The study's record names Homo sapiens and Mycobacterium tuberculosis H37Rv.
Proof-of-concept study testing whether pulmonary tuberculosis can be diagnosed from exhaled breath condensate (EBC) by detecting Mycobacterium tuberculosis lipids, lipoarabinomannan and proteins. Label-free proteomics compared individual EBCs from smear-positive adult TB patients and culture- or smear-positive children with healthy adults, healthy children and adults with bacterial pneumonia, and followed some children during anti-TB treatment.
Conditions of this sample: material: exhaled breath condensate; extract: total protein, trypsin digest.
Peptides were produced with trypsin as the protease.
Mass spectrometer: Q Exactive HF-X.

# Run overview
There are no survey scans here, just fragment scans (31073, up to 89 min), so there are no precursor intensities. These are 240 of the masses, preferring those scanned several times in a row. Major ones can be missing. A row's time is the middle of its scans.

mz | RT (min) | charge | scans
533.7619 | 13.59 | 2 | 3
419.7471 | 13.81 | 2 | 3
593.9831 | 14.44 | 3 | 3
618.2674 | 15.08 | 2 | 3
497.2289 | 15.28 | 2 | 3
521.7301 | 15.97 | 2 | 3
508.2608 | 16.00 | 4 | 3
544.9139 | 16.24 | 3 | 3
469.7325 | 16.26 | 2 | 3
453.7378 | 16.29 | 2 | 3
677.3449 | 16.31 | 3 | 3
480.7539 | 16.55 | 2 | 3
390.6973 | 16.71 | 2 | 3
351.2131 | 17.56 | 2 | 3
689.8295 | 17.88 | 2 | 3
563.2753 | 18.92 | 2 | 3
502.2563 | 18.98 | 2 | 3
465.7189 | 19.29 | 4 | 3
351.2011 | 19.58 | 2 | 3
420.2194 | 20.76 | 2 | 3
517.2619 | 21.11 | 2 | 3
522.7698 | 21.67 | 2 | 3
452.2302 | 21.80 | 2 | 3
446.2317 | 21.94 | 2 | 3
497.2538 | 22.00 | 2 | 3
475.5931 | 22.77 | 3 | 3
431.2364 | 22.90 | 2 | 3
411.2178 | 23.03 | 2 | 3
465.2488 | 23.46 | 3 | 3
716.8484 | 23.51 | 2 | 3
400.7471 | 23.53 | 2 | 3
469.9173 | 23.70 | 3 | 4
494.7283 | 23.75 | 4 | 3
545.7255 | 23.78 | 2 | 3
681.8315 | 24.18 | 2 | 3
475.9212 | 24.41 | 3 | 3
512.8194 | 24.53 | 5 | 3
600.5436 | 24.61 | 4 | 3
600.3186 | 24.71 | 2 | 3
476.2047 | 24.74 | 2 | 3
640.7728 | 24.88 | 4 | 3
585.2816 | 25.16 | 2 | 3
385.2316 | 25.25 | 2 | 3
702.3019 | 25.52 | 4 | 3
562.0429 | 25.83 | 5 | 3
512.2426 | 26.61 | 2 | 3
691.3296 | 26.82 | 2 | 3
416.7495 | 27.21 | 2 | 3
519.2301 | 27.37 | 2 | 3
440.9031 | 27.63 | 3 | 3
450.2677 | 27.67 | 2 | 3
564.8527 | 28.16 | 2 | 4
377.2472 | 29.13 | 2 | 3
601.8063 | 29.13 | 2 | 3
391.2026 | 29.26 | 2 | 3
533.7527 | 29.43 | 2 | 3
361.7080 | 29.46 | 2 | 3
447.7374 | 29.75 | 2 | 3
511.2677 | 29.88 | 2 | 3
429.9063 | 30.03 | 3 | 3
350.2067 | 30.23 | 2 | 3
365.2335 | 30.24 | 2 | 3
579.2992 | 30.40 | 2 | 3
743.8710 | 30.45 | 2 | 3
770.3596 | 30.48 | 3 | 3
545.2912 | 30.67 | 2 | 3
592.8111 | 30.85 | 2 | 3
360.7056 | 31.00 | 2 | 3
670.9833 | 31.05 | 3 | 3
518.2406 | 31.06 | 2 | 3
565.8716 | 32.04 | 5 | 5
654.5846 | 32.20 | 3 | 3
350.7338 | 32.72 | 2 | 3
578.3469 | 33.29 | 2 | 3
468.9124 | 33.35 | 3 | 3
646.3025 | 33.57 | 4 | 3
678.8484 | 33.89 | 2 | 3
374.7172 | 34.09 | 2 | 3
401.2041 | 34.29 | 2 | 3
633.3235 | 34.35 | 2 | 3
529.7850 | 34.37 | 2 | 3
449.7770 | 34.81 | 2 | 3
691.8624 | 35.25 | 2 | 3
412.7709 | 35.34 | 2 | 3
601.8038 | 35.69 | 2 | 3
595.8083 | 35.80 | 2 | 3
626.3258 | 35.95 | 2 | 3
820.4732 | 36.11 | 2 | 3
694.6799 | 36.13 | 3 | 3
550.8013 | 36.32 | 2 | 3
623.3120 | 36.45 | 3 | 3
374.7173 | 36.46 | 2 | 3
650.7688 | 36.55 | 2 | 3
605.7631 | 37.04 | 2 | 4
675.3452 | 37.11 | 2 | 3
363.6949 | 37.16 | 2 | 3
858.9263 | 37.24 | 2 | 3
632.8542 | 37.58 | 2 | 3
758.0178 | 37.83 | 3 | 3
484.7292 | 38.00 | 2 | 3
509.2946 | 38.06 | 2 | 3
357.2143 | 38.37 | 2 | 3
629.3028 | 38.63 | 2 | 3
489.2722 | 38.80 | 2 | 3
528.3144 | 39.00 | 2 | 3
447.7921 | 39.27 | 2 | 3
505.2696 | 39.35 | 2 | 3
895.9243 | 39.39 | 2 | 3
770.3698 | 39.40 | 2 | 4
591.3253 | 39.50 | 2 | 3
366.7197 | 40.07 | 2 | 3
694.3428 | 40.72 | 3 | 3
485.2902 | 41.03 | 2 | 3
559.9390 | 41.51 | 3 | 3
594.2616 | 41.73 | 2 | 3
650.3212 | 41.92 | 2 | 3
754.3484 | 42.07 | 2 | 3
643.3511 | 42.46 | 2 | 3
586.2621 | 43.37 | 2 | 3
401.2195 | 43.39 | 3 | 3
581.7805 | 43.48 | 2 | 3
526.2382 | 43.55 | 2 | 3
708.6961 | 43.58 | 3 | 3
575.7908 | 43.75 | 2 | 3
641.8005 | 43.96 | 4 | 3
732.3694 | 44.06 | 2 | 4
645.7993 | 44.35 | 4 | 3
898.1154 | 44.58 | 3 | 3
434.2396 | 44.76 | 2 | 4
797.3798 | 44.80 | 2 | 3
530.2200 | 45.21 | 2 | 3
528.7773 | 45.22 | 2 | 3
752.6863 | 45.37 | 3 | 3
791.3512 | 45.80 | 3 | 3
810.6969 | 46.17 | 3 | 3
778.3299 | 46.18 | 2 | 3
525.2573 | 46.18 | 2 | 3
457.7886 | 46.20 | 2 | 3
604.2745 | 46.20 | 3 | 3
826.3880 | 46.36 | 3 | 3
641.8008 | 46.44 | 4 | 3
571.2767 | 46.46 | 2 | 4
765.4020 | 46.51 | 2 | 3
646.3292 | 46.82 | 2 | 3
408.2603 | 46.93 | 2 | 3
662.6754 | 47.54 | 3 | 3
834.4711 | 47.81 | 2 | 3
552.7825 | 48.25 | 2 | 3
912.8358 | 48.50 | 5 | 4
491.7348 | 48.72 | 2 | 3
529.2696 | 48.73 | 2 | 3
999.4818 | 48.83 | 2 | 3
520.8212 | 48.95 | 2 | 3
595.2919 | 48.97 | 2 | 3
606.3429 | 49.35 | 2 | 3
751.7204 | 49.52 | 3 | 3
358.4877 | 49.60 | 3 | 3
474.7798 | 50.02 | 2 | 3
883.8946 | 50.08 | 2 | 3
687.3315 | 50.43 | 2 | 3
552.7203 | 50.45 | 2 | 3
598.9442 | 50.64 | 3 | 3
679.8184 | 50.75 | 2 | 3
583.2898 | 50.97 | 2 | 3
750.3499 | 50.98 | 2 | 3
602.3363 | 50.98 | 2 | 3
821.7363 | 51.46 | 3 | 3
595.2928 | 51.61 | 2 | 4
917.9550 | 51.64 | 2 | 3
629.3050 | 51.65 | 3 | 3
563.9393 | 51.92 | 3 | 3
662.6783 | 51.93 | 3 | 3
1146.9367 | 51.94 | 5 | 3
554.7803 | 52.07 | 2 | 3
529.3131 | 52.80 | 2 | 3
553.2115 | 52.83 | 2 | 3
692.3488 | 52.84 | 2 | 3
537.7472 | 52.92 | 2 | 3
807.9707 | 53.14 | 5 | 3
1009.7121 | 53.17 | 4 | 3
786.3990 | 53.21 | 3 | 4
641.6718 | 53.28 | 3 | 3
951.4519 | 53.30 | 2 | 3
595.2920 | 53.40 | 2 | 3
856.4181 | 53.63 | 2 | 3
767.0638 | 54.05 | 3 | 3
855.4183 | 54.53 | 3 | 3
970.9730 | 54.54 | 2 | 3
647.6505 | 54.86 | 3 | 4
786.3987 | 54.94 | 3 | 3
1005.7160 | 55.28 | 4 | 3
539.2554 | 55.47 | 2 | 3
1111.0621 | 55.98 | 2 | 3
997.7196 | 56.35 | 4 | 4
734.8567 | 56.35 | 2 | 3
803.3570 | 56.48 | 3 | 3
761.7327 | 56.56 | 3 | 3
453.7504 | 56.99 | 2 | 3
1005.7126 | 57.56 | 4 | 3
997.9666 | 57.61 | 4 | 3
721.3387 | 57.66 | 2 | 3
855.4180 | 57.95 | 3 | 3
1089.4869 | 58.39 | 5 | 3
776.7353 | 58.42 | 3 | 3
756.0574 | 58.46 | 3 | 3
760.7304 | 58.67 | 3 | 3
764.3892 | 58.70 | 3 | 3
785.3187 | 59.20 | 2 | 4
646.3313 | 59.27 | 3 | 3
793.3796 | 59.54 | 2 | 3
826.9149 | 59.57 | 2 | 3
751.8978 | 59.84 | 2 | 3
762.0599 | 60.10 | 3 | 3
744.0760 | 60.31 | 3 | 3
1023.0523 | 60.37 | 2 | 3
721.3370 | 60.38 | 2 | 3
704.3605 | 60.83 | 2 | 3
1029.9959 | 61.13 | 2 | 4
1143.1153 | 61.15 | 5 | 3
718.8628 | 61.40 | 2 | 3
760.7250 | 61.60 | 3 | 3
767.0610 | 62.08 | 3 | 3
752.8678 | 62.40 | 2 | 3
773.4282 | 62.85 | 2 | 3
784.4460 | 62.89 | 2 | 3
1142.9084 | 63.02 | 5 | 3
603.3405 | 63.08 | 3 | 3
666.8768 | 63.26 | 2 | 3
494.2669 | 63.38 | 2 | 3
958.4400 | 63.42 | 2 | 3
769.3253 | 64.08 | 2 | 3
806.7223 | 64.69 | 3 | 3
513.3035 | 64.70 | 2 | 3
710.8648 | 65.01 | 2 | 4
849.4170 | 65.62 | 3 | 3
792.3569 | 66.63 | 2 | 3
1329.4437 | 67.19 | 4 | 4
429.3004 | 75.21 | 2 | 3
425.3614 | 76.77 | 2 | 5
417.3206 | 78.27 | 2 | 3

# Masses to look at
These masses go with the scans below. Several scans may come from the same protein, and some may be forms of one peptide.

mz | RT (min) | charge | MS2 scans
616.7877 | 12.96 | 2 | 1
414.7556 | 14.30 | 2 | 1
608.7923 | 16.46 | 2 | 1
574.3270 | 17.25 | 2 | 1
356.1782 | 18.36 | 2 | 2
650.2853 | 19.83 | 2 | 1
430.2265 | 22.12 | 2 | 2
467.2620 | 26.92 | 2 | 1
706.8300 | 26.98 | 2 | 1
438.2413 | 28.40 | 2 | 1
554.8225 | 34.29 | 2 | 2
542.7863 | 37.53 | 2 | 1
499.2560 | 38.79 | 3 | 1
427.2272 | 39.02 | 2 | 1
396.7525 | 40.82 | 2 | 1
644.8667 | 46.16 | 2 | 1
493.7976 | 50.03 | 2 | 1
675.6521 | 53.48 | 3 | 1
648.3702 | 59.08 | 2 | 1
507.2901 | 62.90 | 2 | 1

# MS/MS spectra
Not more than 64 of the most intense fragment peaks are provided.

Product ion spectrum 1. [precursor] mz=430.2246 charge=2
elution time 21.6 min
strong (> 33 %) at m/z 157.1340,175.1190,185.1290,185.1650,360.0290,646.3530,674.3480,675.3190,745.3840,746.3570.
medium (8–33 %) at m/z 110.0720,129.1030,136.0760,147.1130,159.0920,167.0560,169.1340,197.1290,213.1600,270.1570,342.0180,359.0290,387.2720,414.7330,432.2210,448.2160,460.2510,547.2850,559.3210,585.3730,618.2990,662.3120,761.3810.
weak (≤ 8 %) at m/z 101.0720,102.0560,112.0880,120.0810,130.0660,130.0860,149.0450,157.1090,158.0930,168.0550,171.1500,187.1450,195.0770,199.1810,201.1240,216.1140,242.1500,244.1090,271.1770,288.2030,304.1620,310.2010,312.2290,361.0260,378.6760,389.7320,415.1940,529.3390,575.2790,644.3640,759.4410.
Assignments: Imm-Q (101.07); Imm-E (102.06); Imm-R-NH3 (112.09); y1-H2O (157.11); a2 (157.13); y1-NH3 (158.09); Imm-W (159.09); y1 (175.12); b2 (185.13); b3 (242.15); y2 (304.16); y3-NH3 (415.19); y3 (432.22); y4 (618.30); y5 (675.32); y6 (746.36)
Leading candidate: LAGWQER (confidence 99%)

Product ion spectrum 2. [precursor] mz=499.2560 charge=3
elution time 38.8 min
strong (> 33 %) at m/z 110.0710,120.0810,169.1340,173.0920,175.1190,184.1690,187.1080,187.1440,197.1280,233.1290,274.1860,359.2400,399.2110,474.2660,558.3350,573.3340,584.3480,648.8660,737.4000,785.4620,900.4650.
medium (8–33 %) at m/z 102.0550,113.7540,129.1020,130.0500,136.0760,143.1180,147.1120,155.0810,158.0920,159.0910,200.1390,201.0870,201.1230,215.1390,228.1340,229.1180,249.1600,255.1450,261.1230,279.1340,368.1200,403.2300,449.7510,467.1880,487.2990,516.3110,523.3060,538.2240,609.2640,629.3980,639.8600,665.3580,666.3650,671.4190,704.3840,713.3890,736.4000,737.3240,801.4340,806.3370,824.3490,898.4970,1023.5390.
Assignments: Imm-H (110.07); y1-NH3 (158.09); y1 (175.12); y3 (359.24); b3 (368.12); b4 (467.19); y4 (474.27); b5 (538.22); y5 (573.33); b6 (609.26); b8 (737.32); b9-H2O (806.34); b9 (824.35)
Leading candidate: DN(+0.98)HVAAAGSVVDALR (confidence 95%)

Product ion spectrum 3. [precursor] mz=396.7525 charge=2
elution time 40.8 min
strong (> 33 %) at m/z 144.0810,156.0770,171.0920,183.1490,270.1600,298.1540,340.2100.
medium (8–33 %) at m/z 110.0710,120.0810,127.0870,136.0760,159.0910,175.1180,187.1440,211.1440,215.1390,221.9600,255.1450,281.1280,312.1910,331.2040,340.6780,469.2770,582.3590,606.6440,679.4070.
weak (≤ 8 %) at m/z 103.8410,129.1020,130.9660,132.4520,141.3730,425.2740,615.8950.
Assignments: Imm-H (110.07); y1 (156.08); a2 (183.15); b2 (211.14); y2 (255.15); PLT internal (312.19); y6-H2O 2+ (331.20); y6 2+ (340.21); b4 (425.27); y4 (469.28); y5 (582.36); y6 (679.41)
Leading candidate: IPLTLVH (confidence 99%)

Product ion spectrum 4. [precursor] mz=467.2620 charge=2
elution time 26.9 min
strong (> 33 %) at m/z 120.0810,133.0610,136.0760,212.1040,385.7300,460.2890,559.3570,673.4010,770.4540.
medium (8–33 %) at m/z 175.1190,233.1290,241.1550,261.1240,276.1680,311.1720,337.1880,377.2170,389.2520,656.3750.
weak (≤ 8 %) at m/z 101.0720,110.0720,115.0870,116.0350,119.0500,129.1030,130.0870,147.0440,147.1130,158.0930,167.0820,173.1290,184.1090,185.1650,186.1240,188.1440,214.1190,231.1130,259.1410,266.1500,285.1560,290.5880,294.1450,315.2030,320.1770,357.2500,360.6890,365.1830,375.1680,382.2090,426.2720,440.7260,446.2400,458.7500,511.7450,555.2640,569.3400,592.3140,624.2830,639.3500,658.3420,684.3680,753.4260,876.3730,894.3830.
Assignments: Imm-Y (136.08); y1-NH3 (158.09); y1 (175.12); PN-CO internal (184.11); NV-CO internal (186.12); PN internal (212.10); NV internal (214.12); a2 (233.13); y2-NH3 (259.14); b2 (261.12); y2 (276.17); NVA internal (285.16); PNV internal (311.17); b3 (375.17); y7-NH3 2+ (377.22); PNVA internal (382.21); y7 2+ (385.73); y3 (389.25); p-NH3 2+ (458.75); y4 (460.29); y5 (559.36); y6-NH3 (656.38); y6 (673.40); y7-NH3 (753.43); y7 (770.45)
Leading candidate: YPNVAITR (confidence 99%)

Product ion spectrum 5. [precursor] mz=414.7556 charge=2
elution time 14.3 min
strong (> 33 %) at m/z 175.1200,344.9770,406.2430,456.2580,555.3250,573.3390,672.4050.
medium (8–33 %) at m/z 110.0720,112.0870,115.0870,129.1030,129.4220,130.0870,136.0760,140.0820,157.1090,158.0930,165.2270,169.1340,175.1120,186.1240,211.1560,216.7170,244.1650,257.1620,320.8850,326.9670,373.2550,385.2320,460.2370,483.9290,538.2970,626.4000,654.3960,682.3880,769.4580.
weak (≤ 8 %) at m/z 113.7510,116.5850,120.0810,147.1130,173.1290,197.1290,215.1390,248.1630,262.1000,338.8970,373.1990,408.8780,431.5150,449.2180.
Assignments: Imm-R-NH3 (112.09); y1-H2O (157.11); y1-NH3 (158.09); y1 (175.12); y2-NH3 (257.16); y3 (373.26); p-NH3 2+ (406.24); b4 (456.26); b5-NH3 (538.30); b5 (555.33); y5 (573.34); a6 (626.40); b6 (654.40); y6 (672.41)
Leading candidate: RVAEVVR (confidence 99%)

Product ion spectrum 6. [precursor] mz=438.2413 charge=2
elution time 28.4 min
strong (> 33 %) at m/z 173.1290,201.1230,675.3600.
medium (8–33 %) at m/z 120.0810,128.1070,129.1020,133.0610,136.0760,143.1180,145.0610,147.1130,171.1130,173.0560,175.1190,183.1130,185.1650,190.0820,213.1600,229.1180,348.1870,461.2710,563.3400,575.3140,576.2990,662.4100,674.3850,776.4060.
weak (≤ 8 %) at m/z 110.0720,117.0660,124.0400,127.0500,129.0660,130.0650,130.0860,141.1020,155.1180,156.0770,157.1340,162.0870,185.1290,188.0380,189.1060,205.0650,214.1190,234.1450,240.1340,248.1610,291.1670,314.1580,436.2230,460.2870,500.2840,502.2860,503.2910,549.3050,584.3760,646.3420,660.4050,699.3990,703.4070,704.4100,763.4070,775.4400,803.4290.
Assignments: a2 (173.13); y1 (175.12); b2-H2O (183.11); b2 (201.12); y5 (675.36); y6 (776.41)
Leading candidate: VTSWNLR (confidence 85%); alternatively other (confidence 15%)

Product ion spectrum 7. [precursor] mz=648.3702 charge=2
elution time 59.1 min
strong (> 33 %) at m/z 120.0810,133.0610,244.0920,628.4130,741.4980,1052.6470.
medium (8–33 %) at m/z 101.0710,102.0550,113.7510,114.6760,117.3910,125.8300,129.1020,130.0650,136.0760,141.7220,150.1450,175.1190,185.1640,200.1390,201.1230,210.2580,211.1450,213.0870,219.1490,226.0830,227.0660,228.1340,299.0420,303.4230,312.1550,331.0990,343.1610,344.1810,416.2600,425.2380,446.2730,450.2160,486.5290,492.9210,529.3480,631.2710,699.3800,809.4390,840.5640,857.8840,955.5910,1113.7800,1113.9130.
Assignments: Imm-Q (101.07); y1 (175.12); b2-H2O (226.08); b2-NH3 (227.07); b2 (244.09); PDV internal (312.16); y4 (416.26); PDVI internal (425.24); y5 (529.35); y6 (628.41); y7 (741.50); y8 (840.56); y9 (955.59); y10 (1052.65)
Leading candidate: DQPDVIVLGLAR (confidence 99%)

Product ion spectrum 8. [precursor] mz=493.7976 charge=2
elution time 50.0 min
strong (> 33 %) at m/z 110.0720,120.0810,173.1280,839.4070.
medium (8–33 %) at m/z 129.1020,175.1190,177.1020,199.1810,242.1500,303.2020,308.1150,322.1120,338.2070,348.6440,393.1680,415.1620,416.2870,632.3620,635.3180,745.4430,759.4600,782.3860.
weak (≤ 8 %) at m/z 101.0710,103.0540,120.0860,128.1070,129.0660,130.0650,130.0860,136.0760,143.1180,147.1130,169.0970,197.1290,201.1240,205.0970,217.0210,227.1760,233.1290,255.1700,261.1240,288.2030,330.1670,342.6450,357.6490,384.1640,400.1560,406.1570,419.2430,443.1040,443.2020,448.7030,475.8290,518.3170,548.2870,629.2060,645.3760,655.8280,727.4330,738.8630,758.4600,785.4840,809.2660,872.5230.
Assignments: a2 (101.07); b2 (129.07); y1-H2O (129.10); y1-NH3 (130.09); y1 (147.11); b3 (242.15); y3 (303.20); y4 (416.29); y6 (632.36); y7-H2O (727.43); y7 (745.44)
Leading candidate: AGLLTDLGVK (confidence 90%)
Probable co-eluting peptide: FGFSEIMR, charge 2, m/z 493.74; its peaks: y1 (175.12); b2 (205.10); y3 (419.24); y4 (548.29); y5 (635.32); y6 (782.39); y7 (839.41)

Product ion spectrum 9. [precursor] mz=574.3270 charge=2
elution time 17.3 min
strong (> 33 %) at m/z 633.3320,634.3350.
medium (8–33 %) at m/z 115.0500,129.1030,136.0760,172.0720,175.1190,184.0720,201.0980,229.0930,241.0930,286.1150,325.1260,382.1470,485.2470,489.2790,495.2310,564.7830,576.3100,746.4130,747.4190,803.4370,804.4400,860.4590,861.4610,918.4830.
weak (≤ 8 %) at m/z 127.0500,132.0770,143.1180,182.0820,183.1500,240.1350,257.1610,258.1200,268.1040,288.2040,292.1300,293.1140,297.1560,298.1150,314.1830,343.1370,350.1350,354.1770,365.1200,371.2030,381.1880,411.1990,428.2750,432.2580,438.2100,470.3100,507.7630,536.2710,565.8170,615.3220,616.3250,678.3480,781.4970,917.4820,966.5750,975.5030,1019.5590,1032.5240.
Assignments: Imm-Y (136.08); y1 (182.08); y2-H2O (292.13); y2-NH3 (293.11); y3-NH3 (350.14); b4 (470.31); p-NH3 2+ (565.82); y6 (678.35); b7 (781.50); b9 (966.58); y9 (1019.56)
Leading candidate: KVNKPLTGQY (confidence 65%); alternatively other (confidence 35%)

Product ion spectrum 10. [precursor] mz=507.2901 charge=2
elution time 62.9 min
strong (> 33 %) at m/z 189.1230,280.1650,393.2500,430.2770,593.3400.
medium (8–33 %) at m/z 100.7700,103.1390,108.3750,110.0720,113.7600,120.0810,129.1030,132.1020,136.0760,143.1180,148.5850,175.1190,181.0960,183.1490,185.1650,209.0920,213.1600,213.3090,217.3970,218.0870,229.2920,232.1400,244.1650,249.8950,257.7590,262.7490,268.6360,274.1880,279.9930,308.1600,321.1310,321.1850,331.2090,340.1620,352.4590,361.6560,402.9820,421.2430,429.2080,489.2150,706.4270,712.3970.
Assignments: Imm-Y (136.08); y1 (175.12); a2 (181.10); VL-CO internal (185.17); b2 (209.09); VL internal (213.16); y2 (232.14); a3 (280.17); b3 (308.16); y3 (331.21); a4 (393.25); b4 (421.24); y4 (430.28); y5 (593.34); y6 (706.43)
Leading candidate: (-17.03)-QPVLYVVGR (confidence 90%)

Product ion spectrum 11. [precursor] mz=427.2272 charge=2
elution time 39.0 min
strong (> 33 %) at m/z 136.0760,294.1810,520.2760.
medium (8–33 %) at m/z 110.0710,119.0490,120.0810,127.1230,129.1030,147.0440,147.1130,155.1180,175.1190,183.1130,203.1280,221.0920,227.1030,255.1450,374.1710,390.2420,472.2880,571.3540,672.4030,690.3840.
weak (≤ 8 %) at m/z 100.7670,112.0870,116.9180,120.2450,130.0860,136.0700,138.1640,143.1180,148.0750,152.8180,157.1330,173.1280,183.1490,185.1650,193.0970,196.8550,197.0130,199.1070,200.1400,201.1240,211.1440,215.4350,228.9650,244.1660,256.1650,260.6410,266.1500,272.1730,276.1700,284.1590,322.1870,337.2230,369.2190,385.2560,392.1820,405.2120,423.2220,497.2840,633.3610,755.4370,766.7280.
Assignments: Imm-F (120.08); y1-H2O (129.10); y1-NH3 (130.09); Imm-Y (136.08); y1 (147.11); IP-CO internal (183.15); a2 (193.10); PE-CO internal (199.11); IP internal (211.14); b2 (221.09); PE internal (227.10); y4 2+ (260.64); y2-H2O (276.17); y2 (294.18); PEF internal (374.17); y3-H2O (405.21); y3 (423.22); y4 (520.28); y5 (633.36); y6 (690.38)
Leading candidate: YGIPEFK (confidence 99%)

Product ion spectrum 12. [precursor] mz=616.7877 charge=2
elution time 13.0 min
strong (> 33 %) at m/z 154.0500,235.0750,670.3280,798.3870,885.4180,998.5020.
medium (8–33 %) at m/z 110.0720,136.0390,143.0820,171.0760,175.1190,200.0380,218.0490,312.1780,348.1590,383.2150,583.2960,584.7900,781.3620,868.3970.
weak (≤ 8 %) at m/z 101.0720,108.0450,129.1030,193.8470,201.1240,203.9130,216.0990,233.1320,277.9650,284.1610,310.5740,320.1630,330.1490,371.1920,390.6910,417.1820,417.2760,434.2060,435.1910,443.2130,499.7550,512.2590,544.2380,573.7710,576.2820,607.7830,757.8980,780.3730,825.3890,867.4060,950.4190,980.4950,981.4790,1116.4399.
Assignments: Imm-Q (101.07); Imm-H (110.07); b2-CH4SO (171.08); y1 (175.12); LS internal (201.12); SQ internal (216.10); b2 (235.08); b3-CH4SO (284.16); y2 (312.18); a3 (320.16); b3-H2O (330.15); b3 (348.16); b4-CH4SO (371.19); y3 (383.22); y7-H2O 2+ (390.69); b4-H2O (417.18); y8-H2O 2+ (434.21); b4 (435.19); y8 2+ (443.21); y9 2+ (499.76); y4 (512.26); y5 (583.30); p-CH4SO 2+ (584.79); p-H2O 2+ (607.78); y6 (670.33); y7-H2O (780.37); y7-NH3 (781.36); y7 (798.39); y8-H2O (867.41); y8-NH3 (868.40); y8 (885.42); y9-H2O (980.50); y9-NH3 (981.48); y9 (998.50)
Leading candidate: SM(+15.99)LSQSAEAHR (confidence 99%)

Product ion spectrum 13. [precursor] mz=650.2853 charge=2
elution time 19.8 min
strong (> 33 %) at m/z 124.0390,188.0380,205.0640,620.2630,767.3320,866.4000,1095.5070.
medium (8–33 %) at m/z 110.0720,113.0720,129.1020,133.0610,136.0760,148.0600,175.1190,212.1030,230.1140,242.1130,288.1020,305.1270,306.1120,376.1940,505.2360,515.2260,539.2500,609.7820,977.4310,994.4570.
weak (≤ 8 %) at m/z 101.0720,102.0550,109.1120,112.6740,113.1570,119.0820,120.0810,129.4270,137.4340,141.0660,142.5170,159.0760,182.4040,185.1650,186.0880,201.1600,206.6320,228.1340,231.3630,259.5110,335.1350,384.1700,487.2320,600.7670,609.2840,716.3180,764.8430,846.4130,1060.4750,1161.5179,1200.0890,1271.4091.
Assignments: Imm-Q (101.07); Imm-E (102.06); Imm-F (120.08); b2-CH4SO (141.07); y1 (175.12); b2 (205.06); TQ-H2O internal (212.10); QV internal (228.13); TQ internal (230.11); b3-CH4SO (242.11); b3-H2O (288.10); b3 (306.11); y3 (376.19); y6 2+ (384.17); y4 (505.24); b5-H2O (515.23); y9-H2O 2+ (539.25); y5 (620.26); y6 (767.33); y7 (866.40); y8-NH3 (977.43); y8 (994.46); y9 (1095.51)
Leading candidate: GM(+15.99)TQVFDESNR (confidence 99%)

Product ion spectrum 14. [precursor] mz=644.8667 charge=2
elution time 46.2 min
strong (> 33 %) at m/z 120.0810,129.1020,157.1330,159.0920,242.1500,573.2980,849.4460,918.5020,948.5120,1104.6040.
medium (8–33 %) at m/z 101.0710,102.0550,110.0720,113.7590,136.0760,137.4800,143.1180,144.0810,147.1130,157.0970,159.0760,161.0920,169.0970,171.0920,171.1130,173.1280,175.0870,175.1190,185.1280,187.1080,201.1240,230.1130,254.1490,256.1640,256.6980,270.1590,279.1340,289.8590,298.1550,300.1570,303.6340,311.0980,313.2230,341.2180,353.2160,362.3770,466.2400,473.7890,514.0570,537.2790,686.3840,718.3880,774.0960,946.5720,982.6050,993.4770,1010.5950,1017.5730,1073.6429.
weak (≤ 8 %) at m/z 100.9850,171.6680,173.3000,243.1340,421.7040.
Assignments: Imm-E (102.06); GV-CO internal (129.10); Imm-Y (136.08); IG-CO internal (143.12); GV internal (157.10); a2 (157.13); PA internal (169.10); IG internal (171.11); y1 (175.12); b2 (185.13); b3 (242.15); GVV internal (256.16); a4 (313.22); b4 (341.22); y5 (573.30); y6 (686.38); y7 (849.45); y8 (948.51); y10 (1104.60)
Leading candidate: AIGVVYLPATER (confidence 99%)

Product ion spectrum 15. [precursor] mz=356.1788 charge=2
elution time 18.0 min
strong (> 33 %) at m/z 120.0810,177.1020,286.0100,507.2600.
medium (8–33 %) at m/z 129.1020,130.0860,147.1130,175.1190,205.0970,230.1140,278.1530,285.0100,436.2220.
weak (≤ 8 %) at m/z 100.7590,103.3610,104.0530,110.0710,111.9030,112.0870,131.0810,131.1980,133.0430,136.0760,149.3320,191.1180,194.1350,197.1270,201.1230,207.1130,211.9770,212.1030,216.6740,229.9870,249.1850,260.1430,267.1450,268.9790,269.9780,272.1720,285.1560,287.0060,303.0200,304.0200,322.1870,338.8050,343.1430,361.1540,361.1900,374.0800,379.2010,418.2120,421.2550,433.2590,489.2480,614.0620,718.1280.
Assignments: Imm-M (104.05); Imm-F (120.08); y1-H2O (129.10); y1-NH3 (130.09); y1 (147.11); a2 (177.10); b2 (205.10); AGT-H2O internal (212.10); AGT internal (230.11); y2-H2O (260.14); y2 (278.15); AGTM internal (361.15); y3-H2O (361.19); y3 (379.20); y4-H2O (418.21); y4 (436.22); y5-H2O (489.25); y5 (507.26)
Leading candidate: GFAGTMK (confidence 99%)

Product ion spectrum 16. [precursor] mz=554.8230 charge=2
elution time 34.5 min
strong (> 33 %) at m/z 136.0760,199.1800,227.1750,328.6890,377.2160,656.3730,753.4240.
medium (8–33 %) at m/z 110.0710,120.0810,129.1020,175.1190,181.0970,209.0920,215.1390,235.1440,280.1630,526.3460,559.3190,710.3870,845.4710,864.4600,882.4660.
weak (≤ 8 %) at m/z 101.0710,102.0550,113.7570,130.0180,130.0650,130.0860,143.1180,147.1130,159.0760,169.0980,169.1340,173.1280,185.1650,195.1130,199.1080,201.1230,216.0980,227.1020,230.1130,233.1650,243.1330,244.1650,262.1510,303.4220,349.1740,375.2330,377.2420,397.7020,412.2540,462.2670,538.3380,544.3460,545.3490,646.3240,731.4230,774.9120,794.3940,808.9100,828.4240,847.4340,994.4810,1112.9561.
Assignments: Imm-E (102.06); SL-CO internal (173.13); y1 (175.12); PP internal (195.11); EP-CO internal (199.11); a2 (199.18); SL internal (201.12); EP-H2O internal (209.09); IE-CO internal (215.14); EP internal (227.10); b2 (227.18); IE internal (243.13); y2 (262.15); y5 2+ (280.16); y6 2+ (328.69); y3 (375.23); y7 2+ (377.22); y4 (462.27); y5 (559.32); y6 (656.37); y7 (753.42); y8-H2O (864.46); y8 (882.47)
Leading candidate: LIEPPPSLSR (confidence 99%)

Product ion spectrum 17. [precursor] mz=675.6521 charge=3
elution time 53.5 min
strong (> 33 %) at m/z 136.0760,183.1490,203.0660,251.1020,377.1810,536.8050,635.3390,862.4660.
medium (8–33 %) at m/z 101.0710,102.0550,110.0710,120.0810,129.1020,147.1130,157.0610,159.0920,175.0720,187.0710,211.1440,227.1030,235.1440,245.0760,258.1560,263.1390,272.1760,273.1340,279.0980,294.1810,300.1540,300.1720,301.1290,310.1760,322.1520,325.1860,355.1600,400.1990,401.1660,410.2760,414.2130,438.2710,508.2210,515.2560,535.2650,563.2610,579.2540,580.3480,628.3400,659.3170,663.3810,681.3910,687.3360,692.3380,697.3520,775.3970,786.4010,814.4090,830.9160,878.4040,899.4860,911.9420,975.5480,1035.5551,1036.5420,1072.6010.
Assignments: Imm-E (102.06); Imm-H (110.07); Imm-F (120.08); y1-H2O (129.10); Imm-Y (136.08); y1 (147.11); a2 (175.07); b2 (203.07); y2 (294.18); EGVD internal (401.17); y5 (687.34); y11 2+ (697.35); y13 2+ (775.40); y6 (786.40); y14-H2O 2+ (830.92); y7 (899.49); y16 2+ (911.94); y8 (1036.54)
Leading candidate: SDSGEGVDELHIVYTEFK (confidence 99%)
Probable co-eluting peptide: DYPLGGIPVEYK, charge 2, m/z 675.85; its peaks: b2 (279.10); y2 (310.18); y5 (635.34); y8 (862.47); y9 (975.55); y10 (1072.60)

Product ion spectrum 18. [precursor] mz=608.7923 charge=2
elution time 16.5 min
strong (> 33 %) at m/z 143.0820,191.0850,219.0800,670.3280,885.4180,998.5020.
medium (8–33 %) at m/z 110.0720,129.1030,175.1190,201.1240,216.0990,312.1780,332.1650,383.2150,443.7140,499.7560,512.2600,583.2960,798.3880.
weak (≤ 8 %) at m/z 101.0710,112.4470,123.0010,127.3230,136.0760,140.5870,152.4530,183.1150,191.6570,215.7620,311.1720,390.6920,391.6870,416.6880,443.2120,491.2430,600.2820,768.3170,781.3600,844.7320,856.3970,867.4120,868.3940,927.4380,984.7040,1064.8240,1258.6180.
Compared with scan 12, the neutral mass is about 15.99 Da lighter. The peaks in common include that scan's y4, y5, y6, y7, y8, y8 2+, y9 and y9 2+. Moved by the same mass: scan 12's b2 to 219.08, b3 to 332.17.
Assignments: Imm-Q (101.07); Imm-H (110.07); y1 (175.12); LS-H2O internal (183.12); a2 (191.09); LS internal (201.12); SQ internal (216.10); b2 (219.08); y2 (312.18); b3 (332.17); y3 (383.22); y7-H2O 2+ (390.69); y8 2+ (443.21); y9-NH3 2+ (491.24); y9 2+ (499.76); y4 (512.26); y5 (583.30); p-NH3 2+ (600.28); y6 (670.33); y7-NH3 (781.36); y7 (798.39); y8-H2O (867.41); y8-NH3 (868.39); y8 (885.42); y9 (998.50)
Leading candidate: SMLSQSAEAHR (confidence 99%)

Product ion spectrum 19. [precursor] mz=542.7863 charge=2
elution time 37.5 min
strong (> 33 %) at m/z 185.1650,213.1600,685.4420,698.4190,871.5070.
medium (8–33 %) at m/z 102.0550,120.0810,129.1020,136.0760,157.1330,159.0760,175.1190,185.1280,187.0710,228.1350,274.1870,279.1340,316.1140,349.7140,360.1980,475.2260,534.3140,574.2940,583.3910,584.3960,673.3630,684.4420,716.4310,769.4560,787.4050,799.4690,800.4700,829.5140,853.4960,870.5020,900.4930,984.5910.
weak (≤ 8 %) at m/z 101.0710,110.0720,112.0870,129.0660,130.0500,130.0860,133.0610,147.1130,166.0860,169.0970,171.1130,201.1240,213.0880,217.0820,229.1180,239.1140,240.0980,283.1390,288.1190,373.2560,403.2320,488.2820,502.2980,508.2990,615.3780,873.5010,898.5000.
Assignments: Imm-E (102.06); Imm-R-NH3 (112.09); a2 (159.08); y1 (175.12); b2 (187.07); y2 (274.19); a3 (288.12); b3 (316.11); y6 2+ (349.71); y3 (373.26); y4 (488.28); y6 (698.42); y7 (769.46); y8 (898.50)
Leading candidate: DAEAPLDVVR (confidence 99%)

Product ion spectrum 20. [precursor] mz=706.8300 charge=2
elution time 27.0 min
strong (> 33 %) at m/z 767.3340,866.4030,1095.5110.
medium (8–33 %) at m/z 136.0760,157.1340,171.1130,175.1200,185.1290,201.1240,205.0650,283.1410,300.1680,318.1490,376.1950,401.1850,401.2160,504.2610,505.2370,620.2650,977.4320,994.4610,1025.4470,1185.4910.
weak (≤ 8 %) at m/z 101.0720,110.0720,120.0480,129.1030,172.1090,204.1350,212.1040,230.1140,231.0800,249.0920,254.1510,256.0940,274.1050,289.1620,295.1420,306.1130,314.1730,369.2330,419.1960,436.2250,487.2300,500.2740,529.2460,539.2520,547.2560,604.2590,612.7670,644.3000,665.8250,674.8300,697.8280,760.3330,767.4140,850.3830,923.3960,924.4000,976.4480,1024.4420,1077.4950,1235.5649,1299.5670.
Relative to scan 13, the neutral mass is about 113.09 Da heavier. The peaks in common include that scan's y1, y3, y4, y5, y6, y7, y8 and y9. Moved by the same mass: that scan's b2 to 318.15 (b3 here), b3 to 419.20 (b4 here).
Assignments: Imm-Q (101.07); b2 (171.11); y1 (175.12); GM(+15.99) internal (205.07); TQ-H2O internal (212.10); TQ internal (230.11); M(+15.99)T-H2O internal (231.08); M(+15.99)T internal (249.09); b3-CH4SO (254.15); y2 (289.16); GM(+15.99)T internal (306.11); b3 (318.15); y3 (376.20); b4-H2O (401.19); b4 (419.20); y4-H2O (487.23); y4 (505.24); b5-H2O (529.25); y9-H2O 2+ (539.25); b5 (547.26); y10-H2O 2+ (612.77); y5 (620.27); p-CH4SO 2+ (674.83); p-H2O 2+ (697.83); y6 (767.33); y7 (866.40); y8-H2O (976.45); y8-NH3 (977.43); y8 (994.46); y9-H2O (1077.50); y9 (1095.51); y11-CH4SO (1235.56); y11 (1299.57)
Leading candidate: LGM(+15.99)TQVFDESNR (confidence 99%)

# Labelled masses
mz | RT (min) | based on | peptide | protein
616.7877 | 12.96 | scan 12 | SM(+15.99)LSQSAEAHR | atpG
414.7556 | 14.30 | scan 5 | RVAEVVR | cspB
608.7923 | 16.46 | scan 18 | SMLSQSAEAHR | atpG
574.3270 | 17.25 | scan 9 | KVNKPLTGQY (uncertain) | rplC, if the peptide is right
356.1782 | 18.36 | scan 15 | GFAGTMK | rplC
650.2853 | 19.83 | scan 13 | GM(+15.99)TQVFDESNR | rplC
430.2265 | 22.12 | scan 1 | LAGWQER | Rv2623 (or a close relative)
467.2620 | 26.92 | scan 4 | YPNVAITR | Rv2623
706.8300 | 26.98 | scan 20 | LGM(+15.99)TQVFDESNR | rplC
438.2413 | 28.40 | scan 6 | VTSWNLR | Rv2030c
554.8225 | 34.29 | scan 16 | LIEPPPSLSR | cspB
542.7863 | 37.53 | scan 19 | DAEAPLDVVR | Rv2030c
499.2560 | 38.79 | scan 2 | DN(+0.98)HVAAAGSVVDALR | nadC
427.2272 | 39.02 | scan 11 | YGIPEFK | gltD
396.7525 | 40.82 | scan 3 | IPLTLVH | Rv2623
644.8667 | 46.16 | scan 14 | AIGVVYLPATER | Rv2030c
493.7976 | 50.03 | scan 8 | AGLLTDLGVK | gltD
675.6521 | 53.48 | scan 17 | SDSGEGVDELHIVYTEFK | atpG
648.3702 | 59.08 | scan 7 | DQPDVIVLGLAR | Rv2030c
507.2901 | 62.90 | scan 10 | (-17.03)-QPVLYVVGR | atpG

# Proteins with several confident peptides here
- Scans 1, 3 and 4: 3 peptides of Universal stress protein Rv2623 (Rv2623, P9WFD7, Mycobacterium tuberculosis). These scans cover residues 36-42 and 224-238 of its 297 residues. 1 of the peptides could also come from a close relative.
- Scans 5 and 16: 2 peptides of Probable cold shock-like protein B CspB (cspB, I6WZM9, Mycobacterium tuberculosis). These scans cover residues 64-73 and 121-127 of its 135 residues.
- Scans 6, 7, 14 and 19: 4 peptides of Uncharacterized protein Rv2030c (Rv2030c, P9WLM1, Mycobacterium tuberculosis). These scans cover residues 37-48, 486-492, 610-619 and 623-634 of its 681 residues.
- Scans 8 and 11: 2 peptides of Glutamate synthase [NADPH] small chain (gltD, P9WN19, Mycobacterium tuberculosis). These scans cover residues 185-191 and 410-419 of its 488 residues.
- Scans 10, 12, 17 and 18: 3 peptides of ATP synthase gamma chain (atpG, P9WPU9, Mycobacterium tuberculosis). These scans cover residues 113-121 and 173-201 of its 305 residues.
- Scans 13, 15 and 20: 3 peptides of Large ribosomal subunit protein uL3 (rplC, P9WH87, Mycobacterium tuberculosis). These scans cover residues 11-22 and 122-128 of its 217 residues. Scan 9 may belong here too.